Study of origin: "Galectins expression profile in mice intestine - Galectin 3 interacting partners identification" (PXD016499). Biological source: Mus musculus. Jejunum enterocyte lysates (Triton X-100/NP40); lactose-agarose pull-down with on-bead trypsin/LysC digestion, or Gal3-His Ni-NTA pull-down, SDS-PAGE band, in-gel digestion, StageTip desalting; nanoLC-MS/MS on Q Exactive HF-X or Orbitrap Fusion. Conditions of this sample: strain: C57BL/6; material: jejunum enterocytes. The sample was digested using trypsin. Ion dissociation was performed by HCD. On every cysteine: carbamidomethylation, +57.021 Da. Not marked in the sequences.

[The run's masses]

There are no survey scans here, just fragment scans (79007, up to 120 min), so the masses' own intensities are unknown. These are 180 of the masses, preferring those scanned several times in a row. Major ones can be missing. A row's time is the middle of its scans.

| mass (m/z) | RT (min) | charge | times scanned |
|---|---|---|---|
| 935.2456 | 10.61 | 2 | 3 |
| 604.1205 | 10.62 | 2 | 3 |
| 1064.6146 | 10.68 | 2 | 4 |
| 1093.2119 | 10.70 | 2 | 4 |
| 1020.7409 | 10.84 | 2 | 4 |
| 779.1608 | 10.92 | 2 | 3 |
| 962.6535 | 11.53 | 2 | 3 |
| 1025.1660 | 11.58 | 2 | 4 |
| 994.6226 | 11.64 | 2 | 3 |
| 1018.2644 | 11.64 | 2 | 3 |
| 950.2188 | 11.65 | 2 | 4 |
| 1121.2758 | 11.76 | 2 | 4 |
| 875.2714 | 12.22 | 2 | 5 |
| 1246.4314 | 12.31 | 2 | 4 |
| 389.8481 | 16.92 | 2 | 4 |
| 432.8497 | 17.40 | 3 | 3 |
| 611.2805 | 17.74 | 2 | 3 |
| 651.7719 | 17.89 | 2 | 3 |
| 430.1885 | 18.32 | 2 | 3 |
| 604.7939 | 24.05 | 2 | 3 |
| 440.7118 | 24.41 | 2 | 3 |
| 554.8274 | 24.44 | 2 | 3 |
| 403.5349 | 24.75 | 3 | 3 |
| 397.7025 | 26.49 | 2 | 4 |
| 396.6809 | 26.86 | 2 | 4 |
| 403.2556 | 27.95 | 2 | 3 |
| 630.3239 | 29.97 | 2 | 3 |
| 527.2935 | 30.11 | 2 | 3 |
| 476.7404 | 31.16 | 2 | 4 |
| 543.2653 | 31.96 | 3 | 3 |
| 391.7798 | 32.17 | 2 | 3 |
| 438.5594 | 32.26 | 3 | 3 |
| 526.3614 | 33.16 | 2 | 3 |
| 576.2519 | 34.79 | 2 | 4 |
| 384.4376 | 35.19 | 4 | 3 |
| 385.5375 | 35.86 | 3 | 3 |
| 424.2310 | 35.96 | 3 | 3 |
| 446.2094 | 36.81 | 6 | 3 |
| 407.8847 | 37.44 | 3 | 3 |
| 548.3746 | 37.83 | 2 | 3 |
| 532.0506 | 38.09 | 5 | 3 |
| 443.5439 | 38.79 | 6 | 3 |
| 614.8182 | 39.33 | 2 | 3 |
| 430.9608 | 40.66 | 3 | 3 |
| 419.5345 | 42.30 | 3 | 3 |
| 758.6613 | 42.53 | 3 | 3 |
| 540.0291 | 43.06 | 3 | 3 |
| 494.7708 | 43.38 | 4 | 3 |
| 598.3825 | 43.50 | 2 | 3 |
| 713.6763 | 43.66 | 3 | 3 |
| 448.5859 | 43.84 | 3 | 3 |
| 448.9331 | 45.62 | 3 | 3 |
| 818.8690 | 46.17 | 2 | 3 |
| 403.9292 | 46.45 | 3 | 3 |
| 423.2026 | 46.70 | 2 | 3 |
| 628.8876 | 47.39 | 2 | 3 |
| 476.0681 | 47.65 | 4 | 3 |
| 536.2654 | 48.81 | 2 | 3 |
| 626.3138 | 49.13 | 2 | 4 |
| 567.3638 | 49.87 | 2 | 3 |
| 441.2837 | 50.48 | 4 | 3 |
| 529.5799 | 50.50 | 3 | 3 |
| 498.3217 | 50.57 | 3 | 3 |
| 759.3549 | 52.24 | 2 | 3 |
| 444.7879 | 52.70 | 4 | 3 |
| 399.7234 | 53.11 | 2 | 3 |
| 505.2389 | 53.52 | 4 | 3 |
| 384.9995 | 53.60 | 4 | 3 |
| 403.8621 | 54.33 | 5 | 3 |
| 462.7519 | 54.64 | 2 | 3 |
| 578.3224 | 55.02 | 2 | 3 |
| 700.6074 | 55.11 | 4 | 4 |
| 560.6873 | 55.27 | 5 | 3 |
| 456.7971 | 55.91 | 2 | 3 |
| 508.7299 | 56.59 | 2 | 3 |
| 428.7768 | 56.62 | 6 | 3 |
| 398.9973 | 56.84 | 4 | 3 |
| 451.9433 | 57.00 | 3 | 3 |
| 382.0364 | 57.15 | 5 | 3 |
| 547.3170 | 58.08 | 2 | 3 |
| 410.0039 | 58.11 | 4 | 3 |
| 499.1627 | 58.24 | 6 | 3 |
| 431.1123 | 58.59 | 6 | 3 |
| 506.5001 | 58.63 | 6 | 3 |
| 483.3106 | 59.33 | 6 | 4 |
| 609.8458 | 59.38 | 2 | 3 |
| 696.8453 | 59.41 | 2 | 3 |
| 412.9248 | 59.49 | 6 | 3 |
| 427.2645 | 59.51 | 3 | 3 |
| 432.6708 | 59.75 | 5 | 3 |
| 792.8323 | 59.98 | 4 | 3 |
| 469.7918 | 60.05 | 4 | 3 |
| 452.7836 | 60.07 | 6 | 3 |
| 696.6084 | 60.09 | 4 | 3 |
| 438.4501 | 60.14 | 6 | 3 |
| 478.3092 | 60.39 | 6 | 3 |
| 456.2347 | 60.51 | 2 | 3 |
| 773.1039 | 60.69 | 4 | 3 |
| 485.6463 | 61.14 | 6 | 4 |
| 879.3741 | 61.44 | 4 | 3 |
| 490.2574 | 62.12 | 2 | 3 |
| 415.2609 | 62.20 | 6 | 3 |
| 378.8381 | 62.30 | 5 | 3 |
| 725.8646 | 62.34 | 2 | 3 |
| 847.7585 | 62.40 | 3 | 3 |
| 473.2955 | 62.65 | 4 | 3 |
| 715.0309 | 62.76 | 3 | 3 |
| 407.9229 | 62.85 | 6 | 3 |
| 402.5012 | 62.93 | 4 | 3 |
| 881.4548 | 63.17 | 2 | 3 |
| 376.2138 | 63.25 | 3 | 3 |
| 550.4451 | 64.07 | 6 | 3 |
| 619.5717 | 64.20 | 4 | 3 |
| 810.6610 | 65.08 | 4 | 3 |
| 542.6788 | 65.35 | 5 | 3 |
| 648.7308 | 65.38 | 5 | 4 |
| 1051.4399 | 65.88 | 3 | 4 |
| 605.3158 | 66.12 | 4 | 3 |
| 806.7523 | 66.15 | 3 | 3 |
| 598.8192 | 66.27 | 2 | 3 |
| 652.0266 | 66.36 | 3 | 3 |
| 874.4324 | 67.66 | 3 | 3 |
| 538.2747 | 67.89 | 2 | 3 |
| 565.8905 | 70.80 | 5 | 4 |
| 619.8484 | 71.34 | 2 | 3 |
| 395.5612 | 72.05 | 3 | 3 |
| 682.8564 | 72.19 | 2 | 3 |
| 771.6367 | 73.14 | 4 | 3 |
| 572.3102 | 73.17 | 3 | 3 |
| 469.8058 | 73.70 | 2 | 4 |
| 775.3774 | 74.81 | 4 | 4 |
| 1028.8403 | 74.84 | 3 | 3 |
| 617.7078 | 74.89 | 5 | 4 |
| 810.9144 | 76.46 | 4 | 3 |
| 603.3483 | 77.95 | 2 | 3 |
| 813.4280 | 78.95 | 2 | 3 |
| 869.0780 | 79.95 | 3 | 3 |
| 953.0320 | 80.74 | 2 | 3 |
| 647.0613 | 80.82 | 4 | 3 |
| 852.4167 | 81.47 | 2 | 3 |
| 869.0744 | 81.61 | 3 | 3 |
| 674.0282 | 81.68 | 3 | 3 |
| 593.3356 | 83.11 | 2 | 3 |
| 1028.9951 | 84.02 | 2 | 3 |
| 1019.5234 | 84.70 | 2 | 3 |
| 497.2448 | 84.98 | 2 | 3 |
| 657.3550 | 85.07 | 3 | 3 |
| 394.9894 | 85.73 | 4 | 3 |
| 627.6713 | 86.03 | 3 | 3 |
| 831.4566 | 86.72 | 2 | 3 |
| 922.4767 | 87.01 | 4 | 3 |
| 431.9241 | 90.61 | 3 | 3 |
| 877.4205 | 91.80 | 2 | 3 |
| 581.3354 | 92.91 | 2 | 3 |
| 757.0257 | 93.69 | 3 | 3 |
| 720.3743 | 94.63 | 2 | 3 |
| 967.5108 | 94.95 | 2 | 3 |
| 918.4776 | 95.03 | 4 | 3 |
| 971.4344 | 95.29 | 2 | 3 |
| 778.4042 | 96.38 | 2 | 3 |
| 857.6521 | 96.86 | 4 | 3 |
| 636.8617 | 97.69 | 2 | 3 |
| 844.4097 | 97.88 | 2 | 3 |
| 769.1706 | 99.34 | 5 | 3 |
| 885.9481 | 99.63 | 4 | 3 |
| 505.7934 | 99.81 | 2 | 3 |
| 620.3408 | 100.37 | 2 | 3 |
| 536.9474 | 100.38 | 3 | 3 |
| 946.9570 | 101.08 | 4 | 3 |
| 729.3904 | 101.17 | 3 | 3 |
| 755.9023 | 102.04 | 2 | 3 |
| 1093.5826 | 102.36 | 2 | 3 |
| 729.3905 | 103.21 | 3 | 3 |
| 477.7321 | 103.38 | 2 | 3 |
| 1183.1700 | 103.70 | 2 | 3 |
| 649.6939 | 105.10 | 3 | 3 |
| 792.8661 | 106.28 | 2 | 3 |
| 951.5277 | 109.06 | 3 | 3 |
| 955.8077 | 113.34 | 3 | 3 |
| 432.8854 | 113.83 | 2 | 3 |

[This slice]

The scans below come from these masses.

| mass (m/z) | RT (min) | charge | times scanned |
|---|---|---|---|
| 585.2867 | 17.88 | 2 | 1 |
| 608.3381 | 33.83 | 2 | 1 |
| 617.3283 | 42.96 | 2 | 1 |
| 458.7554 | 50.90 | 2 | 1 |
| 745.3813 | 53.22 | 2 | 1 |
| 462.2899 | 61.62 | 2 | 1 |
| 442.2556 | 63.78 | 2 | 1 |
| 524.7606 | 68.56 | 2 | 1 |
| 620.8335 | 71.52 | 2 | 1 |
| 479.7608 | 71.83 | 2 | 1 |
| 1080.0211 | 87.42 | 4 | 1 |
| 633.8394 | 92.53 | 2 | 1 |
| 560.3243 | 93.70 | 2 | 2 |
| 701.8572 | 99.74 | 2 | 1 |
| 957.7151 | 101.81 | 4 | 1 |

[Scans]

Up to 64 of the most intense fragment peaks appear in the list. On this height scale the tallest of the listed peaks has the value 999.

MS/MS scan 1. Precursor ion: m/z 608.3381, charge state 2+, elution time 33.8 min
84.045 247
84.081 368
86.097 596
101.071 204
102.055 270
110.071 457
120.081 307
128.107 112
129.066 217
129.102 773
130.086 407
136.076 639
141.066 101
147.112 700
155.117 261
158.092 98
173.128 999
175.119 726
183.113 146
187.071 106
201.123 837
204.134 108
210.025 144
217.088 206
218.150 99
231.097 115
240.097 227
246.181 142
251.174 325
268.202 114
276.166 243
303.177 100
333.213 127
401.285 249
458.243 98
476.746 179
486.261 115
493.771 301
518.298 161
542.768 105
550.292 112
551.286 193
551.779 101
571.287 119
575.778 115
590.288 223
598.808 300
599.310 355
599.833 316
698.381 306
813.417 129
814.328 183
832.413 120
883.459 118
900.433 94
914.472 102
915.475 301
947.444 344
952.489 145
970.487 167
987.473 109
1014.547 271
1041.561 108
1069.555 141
Assignments: immonium E-H2O (84.045) | immonium K-NH3 (84.081) | immonium L/I (86.097) | immonium Q (101.071) | immonium E (102.055) | y1-H2O (129.102) | y1-NH3 (130.086) | y1 (147.112) | y2 (246.181) | y3 (333.213) | b9-H2O++ (476.746) | y9-NH3++ (486.261) | y5 (518.298) | b6 (698.381) | b8 (883.459) | b9-H2O (952.489) | b9 (970.487) | y10-H2O (1041.561) | b10 (1069.555)
Likeliest peptide: RALELDGQSVK
Certainty: 90%

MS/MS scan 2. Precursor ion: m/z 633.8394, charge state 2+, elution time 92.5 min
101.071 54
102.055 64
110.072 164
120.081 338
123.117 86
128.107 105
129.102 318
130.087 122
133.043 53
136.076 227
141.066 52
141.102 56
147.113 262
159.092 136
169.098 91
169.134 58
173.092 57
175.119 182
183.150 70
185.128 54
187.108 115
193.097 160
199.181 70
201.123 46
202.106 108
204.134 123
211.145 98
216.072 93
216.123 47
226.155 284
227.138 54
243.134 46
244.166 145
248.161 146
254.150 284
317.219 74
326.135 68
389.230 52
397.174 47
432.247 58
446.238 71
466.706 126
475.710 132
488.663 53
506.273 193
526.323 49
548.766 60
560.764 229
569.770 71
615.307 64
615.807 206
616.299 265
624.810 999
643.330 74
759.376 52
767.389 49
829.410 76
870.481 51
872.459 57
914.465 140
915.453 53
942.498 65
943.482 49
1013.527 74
Assignments: immonium F (120.081) | y1-H2O (129.102) | y1-NH3 (130.087) | immonium Y (136.076) | b1 (141.066) | y1 (147.113) | a2 (226.155) | b2 (254.150) | b7 (759.376) | y7 (767.389) | y8 (914.465) | y9 (1013.527)
Likeliest peptide: (+26)-NLVFSDGYVVK
Certainty: 85%
Not ruled out: other - 15%

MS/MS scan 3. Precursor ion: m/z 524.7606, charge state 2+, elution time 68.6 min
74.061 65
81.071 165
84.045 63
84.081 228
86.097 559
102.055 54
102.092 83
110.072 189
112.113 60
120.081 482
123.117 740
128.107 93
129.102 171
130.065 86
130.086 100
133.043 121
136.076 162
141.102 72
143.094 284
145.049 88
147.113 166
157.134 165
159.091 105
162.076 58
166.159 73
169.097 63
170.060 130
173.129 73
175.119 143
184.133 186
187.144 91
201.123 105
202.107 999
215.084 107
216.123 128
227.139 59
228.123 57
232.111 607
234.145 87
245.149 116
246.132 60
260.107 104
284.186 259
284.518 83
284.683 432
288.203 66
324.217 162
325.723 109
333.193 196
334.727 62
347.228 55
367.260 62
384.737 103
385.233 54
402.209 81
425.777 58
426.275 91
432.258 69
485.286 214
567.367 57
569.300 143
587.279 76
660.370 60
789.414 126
Assignments: immonium E-H2O (84.045) | immonium K-NH3 (84.081) | immonium L/I (86.097) | immonium E (102.055) | y1-H2O (129.102) | y1-NH3 (130.086) | a1 (133.043) | y1 (147.113) | immonium W (159.091) | a2 (232.111) | b2 (260.107) | y2 (333.193) | y3 (432.258) | y5 (660.370) | y6 (789.414)
Likeliest peptide: CVELDVWK
Certainty: 98%

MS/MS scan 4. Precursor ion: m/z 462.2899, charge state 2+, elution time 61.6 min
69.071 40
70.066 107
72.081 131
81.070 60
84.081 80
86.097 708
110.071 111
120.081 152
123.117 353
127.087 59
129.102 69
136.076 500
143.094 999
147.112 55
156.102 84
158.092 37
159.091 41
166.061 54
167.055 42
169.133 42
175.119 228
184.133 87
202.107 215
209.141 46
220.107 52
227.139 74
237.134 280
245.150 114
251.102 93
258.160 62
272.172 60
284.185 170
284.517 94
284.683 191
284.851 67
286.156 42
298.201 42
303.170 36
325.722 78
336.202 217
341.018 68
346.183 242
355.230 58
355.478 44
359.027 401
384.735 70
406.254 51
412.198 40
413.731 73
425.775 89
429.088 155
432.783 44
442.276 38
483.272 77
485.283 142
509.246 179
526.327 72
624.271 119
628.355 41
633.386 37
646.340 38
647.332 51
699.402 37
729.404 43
Assignments: -
Likeliest peptide: no peptide assigned

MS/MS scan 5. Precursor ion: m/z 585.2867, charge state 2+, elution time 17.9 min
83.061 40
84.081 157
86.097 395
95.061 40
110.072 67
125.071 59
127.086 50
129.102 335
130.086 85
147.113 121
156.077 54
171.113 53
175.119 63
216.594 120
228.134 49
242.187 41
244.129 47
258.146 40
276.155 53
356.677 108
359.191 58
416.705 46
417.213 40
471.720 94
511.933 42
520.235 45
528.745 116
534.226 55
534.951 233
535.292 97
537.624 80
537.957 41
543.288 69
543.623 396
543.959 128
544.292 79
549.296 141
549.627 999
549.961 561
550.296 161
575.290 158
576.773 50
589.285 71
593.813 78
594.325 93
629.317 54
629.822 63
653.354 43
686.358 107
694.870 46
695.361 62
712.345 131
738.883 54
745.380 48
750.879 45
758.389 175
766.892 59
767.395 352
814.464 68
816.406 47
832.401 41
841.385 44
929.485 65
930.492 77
Assignments: immonium L/I (86.097) | immonium H (110.072) | y1 (175.119) | b2 (228.134) | y7++ (356.677) | y9++ (471.720) | y10-NH3++ (520.235) | y10++ (528.745) | y6 (575.290) | p-NH3++ (576.773) | y7 (712.345) | y8 (841.385)
Likeliest peptide: INTEHGGSQAR
Certainty: 90%

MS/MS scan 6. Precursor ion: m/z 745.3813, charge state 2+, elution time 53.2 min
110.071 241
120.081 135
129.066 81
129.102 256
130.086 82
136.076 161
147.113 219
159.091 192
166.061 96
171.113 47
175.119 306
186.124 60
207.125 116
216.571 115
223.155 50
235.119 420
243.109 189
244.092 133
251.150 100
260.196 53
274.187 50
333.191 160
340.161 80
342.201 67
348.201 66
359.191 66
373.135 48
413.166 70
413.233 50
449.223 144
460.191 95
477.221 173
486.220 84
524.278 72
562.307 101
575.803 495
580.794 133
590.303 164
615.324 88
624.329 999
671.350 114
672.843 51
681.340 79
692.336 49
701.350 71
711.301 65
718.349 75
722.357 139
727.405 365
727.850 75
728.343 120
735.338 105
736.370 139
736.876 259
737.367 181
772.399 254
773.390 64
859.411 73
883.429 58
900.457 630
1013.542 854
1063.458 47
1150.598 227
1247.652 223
Assignments: immonium H (110.071) | immonium F (120.081) | b2 (129.066) | y1 (175.119) | internal-PH-CO (207.125) | internal-HL-CO (223.155) | internal-PH (235.119) | b3 (243.109) | internal-HL (251.150) | b4 (340.161) | internal-PHL (348.201) | a5 (449.223) | b5-NH3 (460.191) | b5 (477.221) | y4 (524.278) | a6 (562.307) | y9++ (575.803) | b6 (590.303) | y10-H2O++ (615.324) | y10++ (624.329) | y5 (671.350) | y11-NH3++ (672.843) | p-H2O++ (736.370) | y6 (772.399) | y7-NH3 (883.429) | y7 (900.457) | y8 (1013.542) | y9 (1150.598) | y10 (1247.652)
Likeliest peptide: GANPHLQTFTFTR
Certainty: 99%

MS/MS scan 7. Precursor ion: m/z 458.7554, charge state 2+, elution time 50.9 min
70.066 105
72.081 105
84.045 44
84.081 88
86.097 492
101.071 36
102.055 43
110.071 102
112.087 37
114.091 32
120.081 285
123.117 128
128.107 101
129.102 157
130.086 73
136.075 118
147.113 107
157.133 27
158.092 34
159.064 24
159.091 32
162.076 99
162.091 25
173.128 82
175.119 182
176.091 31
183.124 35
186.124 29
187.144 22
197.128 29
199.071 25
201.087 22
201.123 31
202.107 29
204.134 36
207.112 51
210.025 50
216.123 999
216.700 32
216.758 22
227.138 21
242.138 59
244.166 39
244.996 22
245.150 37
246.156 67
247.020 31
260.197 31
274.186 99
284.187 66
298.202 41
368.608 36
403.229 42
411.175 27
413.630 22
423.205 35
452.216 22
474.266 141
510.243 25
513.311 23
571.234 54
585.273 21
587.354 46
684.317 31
Assignments: immonium V (72.081) | immonium K-NH3 (84.081) | immonium L/I (86.097) | immonium H (110.071) | immonium F (120.081) | y1-H2O (129.102) | y1-NH3 (130.086) | y1 (147.113) | immonium W (159.091) | a2 (207.112) | y2 (260.197) | internal-SWH (411.175) | internal-SWHV (510.243)
Likeliest peptide: FSWHVIK
Certainty: 75%
Not ruled out: other - 25%

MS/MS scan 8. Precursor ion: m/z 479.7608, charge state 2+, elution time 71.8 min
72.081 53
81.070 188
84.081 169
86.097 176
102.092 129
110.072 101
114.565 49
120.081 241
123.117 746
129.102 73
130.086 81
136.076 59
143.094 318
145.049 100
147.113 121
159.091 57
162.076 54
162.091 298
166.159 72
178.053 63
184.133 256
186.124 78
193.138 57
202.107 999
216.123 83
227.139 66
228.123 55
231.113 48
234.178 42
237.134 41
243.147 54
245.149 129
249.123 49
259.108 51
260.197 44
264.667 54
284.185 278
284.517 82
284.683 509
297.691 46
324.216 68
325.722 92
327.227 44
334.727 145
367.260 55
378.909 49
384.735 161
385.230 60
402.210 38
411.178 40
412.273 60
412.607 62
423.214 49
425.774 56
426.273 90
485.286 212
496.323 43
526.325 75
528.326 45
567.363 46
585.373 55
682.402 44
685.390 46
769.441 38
Assignments: immonium V (72.081) | immonium K-NH3 (84.081) | immonium L/I (86.097) | immonium H (110.072) | immonium F (120.081) | y1-H2O (129.102) | y1-NH3 (130.086) | y1 (147.113) | immonium W (159.091) | a1 (162.091) | a2 (249.123) | b2-H2O (259.108) | y2 (260.197) | y4 (496.323) | y5 (682.402) | y6 (769.441)
Likeliest peptide: (ac)-FSWHVIK
Certainty: 70%
Not ruled out: other - 30%

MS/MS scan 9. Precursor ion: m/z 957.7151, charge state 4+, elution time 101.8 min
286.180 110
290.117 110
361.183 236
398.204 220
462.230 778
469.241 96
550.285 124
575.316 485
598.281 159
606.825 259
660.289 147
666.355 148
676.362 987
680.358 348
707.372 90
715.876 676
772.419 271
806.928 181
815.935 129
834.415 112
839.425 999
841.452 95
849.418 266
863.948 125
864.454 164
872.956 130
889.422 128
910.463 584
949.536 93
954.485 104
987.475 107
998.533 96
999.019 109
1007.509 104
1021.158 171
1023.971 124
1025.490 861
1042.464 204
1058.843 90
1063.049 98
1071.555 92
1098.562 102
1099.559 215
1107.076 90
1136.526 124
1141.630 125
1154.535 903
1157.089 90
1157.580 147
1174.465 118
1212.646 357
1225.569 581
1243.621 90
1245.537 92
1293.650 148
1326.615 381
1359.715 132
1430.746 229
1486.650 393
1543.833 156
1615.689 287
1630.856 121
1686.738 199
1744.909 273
Assignments: b3 (290.117) | y3 (361.183) | internal-PTAQ (398.204) | y4 (462.230) | internal-PTAQA (469.241) | b10++ (550.285) | y5 (575.316) | internal-PTAQAE (598.281) | b11++ (606.825) | y6 (676.362) | b12++ (680.358) | b13++ (715.876) | b14++ (772.419) | b15-H2O++ (806.928) | b15++ (815.935) | y7 (839.425) | b16-H2O++ (863.948) | b16-H2O++ isotope (864.454) | b16++ (872.956) | b8 (889.422) | y8 (910.463) | b19-NH3++ (999.019) | y9 (1025.490) | y19++ (1042.464) | b20-NH3++ (1063.049) | b20++ (1071.555) | b21-NH3++ (1098.562) | b10 (1099.559) | b21++ (1107.076) | y10-H2O (1136.526) | y10 (1154.535) | b11 (1212.646) | y11 (1225.569) | y12 (1326.615) | b12 (1359.715) | b13 (1430.746) | y13 (1486.650) | b14 (1543.833) | y14 (1615.689) | b15 (1630.856) | y15 (1686.738) | b16 (1744.909)
Likeliest peptide: AM(ox)ASINERPIIFALSNPTAQAECTAEDAYTLTEGR
Certainty: 99%

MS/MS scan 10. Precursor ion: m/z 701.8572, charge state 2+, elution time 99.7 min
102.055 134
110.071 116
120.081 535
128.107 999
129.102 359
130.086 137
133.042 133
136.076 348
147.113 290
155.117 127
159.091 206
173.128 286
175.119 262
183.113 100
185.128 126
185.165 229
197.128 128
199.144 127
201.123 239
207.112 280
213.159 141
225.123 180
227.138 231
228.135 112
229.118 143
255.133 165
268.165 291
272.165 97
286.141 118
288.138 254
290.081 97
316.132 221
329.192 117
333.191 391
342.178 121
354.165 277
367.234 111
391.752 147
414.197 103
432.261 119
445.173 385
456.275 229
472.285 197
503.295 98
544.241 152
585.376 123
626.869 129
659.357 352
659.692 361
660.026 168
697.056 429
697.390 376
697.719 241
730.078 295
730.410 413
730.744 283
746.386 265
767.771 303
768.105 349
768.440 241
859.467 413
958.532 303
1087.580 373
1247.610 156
Assignments: immonium E (102.055) | a1 (128.107) | y1-H2O (129.102) | y1-NH3 (130.086) | immonium C(cam) (133.042) | y1 (147.113) | immonium W (159.091) | a2 (288.138) | b2 (316.132) | y2 (333.191) | internal-NEAV (414.197) | y3 (432.261) | b3 (445.173) | y4 (503.295) | b4 (544.241) | y6 (746.386) | y7 (859.467) | y8 (958.532) | y9 (1087.580) | y10 (1247.610)
Likeliest peptide: (ac)-ICEVINEAVWK
Certainty: 90%

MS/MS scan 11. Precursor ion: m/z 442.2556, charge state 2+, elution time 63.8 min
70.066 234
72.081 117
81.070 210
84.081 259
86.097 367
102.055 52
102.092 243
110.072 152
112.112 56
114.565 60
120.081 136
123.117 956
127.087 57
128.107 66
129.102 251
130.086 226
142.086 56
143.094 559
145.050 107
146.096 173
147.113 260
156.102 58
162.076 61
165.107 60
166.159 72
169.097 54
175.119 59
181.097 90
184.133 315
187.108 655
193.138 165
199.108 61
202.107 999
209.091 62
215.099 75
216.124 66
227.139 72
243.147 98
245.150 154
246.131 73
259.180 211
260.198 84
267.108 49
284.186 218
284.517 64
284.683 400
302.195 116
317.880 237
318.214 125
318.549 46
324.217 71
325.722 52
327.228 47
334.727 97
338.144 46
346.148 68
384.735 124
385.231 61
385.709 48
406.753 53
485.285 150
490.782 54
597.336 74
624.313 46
Assignments: immonium K-NH3 (84.081) | immonium L/I (86.097) | immonium E (102.055) | immonium H (110.072) | a1 (112.112) | immonium F (120.081) | y1-H2O (129.102) | y1-NH3 (130.086) | y1 (147.113) | a2 (259.180) | y2 (260.198) | y5 (597.336) | b5 (624.313)
Likeliest peptide: (+26)-IFHEALK
Certainty: 25%
Not ruled out: other - 75%

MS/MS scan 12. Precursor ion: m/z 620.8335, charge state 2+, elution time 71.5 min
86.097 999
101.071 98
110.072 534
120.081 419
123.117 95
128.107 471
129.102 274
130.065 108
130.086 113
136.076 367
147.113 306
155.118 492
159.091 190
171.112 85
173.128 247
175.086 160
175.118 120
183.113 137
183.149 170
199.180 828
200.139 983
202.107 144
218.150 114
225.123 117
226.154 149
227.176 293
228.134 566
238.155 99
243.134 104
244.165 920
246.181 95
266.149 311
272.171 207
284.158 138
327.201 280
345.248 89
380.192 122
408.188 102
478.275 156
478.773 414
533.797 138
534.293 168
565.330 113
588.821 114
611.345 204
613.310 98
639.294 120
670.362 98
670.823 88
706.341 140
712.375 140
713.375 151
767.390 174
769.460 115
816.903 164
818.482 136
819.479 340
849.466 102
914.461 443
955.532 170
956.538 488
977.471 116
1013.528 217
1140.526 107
Relative to scan 2, the neutral mass is about 26.01 Da lighter. The peaks in common include that scan's y1, y7, y8 and y9. Shifted by that mass: scan 2's b2 to 228.134.
Assignments: immonium L/I (86.097) | immonium F (120.081) | y1-H2O (129.102) | y1-NH3 (130.086) | immonium Y (136.076) | y1 (147.113) | a2 (200.139) | b2 (228.134) | y2 (246.181) | b3 (327.201) | y3 (345.248) | y5 (565.330) | y7 (767.390) | y8 (914.461) | b9-H2O (977.471) | y9 (1013.528)
Likeliest peptide: NLVFSDGYVVK
Certainty: 99%

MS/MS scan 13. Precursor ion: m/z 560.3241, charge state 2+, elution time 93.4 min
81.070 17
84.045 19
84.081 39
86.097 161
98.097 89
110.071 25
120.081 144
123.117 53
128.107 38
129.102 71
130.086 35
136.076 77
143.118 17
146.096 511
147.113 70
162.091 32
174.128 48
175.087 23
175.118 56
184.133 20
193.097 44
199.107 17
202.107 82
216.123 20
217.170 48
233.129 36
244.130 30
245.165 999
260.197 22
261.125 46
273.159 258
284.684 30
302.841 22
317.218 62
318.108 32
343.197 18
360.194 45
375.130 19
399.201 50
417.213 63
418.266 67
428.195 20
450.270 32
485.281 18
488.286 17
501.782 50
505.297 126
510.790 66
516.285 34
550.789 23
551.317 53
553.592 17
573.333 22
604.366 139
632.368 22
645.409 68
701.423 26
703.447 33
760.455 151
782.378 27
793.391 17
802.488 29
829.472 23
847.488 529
Assignments: immonium K-NH3 (84.081) | immonium L/I (86.097) | a1 (98.097) | immonium F (120.081) | y1-H2O (129.102) | y1-NH3 (130.086) | y1 (147.113) | internal-SGV (244.130) | a2 (245.165) | y2 (260.197) | b2 (273.159) | y3 (317.218) | internal-SGVV (343.197) | b3 (360.194) | b4-H2O (399.201) | b4 (417.213) | y4 (418.266) | a5 (488.286) | y5 (505.297) | b5 (516.285) | p-H2O++ (551.317) | y6 (604.366) | y8 (760.455) | y9-H2O (829.472) | y9 (847.488)
Likeliest peptide: (+26)-VFSGVVSTGLK
Certainty: 75%
Not ruled out: other - 25%

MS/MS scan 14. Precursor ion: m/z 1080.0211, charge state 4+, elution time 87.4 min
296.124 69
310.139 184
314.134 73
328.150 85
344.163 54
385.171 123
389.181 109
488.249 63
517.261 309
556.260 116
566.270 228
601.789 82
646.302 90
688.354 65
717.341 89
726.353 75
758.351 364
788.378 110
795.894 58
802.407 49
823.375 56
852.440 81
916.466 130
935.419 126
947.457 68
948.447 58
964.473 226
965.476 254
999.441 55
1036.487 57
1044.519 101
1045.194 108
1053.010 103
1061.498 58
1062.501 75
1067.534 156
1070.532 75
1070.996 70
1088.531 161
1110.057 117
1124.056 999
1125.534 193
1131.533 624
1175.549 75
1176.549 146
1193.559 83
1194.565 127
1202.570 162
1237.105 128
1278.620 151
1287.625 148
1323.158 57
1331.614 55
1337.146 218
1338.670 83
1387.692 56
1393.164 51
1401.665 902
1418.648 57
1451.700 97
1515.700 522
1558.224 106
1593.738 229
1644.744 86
Assignments: internal-EPS-H2O (296.124) | internal-PET-H2O (310.139) | internal-EPS (314.134) | internal-PET (328.150) | internal-PVM(ox) (344.163) | internal-PSEA (385.171) | b12+++ (488.249) | y5 (517.261) | internal-PETVE (556.260) | y11++ (566.270) | y12++ (601.789) | y6 (646.302) | b11++ (688.354) | y7 (717.341) | y15-CH4SO++ (726.353) | y15++ (758.351) | y8 (788.378) | b13++ (795.894) | b14++ (852.440) | b15++ (916.466) | y9 (935.419) | b18++ (1053.010) | y21-H2O++ (1062.501) | y11-CH4SO (1067.534) | b19++ (1088.531) | b20++ (1124.056) | y11 (1131.533) | y12 (1202.570) | b22++ (1237.105) | b23-H2O++ (1278.620) | b23++ (1287.625) | y13 (1331.614) | b24++ (1337.146) | b25-NH3++ (1393.164) | b25++ (1401.665) | y14 (1418.648) | y15-CH4SO (1451.700) | y15 (1515.700) | b28++ (1558.224) | y16 (1644.744)
Likeliest peptide: RDLESLRDYVQSQLQGSEAAPETVEPSEAPVM(ox)AAEPTGDK
Certainty: 99%

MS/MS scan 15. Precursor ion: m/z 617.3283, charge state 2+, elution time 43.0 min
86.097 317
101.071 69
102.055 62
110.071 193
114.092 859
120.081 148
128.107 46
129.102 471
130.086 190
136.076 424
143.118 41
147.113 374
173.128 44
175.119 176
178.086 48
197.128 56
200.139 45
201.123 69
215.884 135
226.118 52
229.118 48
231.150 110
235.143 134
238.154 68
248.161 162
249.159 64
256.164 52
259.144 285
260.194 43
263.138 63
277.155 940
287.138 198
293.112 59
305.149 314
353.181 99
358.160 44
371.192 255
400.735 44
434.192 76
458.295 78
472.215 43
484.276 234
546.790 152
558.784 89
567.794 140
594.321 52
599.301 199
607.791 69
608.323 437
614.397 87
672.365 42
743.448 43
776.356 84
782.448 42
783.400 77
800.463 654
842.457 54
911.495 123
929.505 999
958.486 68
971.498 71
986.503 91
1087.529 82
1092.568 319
Assignments: immonium L/I (86.097) | immonium E (102.055) | a1 (114.092) | y1-H2O (129.102) | y1-NH3 (130.086) | immonium Y (136.076) | y1 (147.113) | y2 (248.161) | a2 (277.155) | b2-H2O (287.138) | internal-YE (293.112) | b2 (305.149) | y7++ (400.735) | b3 (434.192) | y4 (458.295) | internal-EGER (472.215) | y9++ (546.790) | p-H2O++ (608.323) | y5 (614.397) | y6 (743.448) | b6 (776.356) | y7-H2O (782.448) | y7 (800.463) | y8-H2O (911.495) | y8 (929.505) | b8 (986.503) | y9 (1092.568)
Likeliest peptide: (ac)-VYEGERPLTK
Certainty: 85%
Not ruled out: other - 15%

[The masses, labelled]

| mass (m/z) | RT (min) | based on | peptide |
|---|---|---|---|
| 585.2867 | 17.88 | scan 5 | INTEHGGSQAR |
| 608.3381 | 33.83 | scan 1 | RALELDGQSVK |
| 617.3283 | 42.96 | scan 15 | (ac)-VYEGERPLTK |
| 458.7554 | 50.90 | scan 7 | FSWHVIK (uncertain) |
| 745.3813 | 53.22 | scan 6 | GANPHLQTFTFTR |
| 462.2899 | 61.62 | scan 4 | unlabelled |
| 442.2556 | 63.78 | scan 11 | (+26)-IFHEALK (only a guess) |
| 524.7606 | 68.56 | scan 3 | CVELDVWK |
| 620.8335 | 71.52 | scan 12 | NLVFSDGYVVK |
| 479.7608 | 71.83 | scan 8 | (ac)-FSWHVIK (uncertain) |
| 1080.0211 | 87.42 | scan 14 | RDLESLRDYVQSQLQGSEAAPETVEPSEAPVM(ox)AAEPTGDK |
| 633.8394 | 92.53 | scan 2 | (+26)-NLVFSDGYVVK |
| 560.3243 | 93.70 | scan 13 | (+26)-VFSGVVSTGLK (uncertain) |
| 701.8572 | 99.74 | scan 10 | (ac)-ICEVINEAVWK |
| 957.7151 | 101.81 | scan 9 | AM(ox)ASINERPIIFALSNPTAQAECTAEDAYTLTEGR |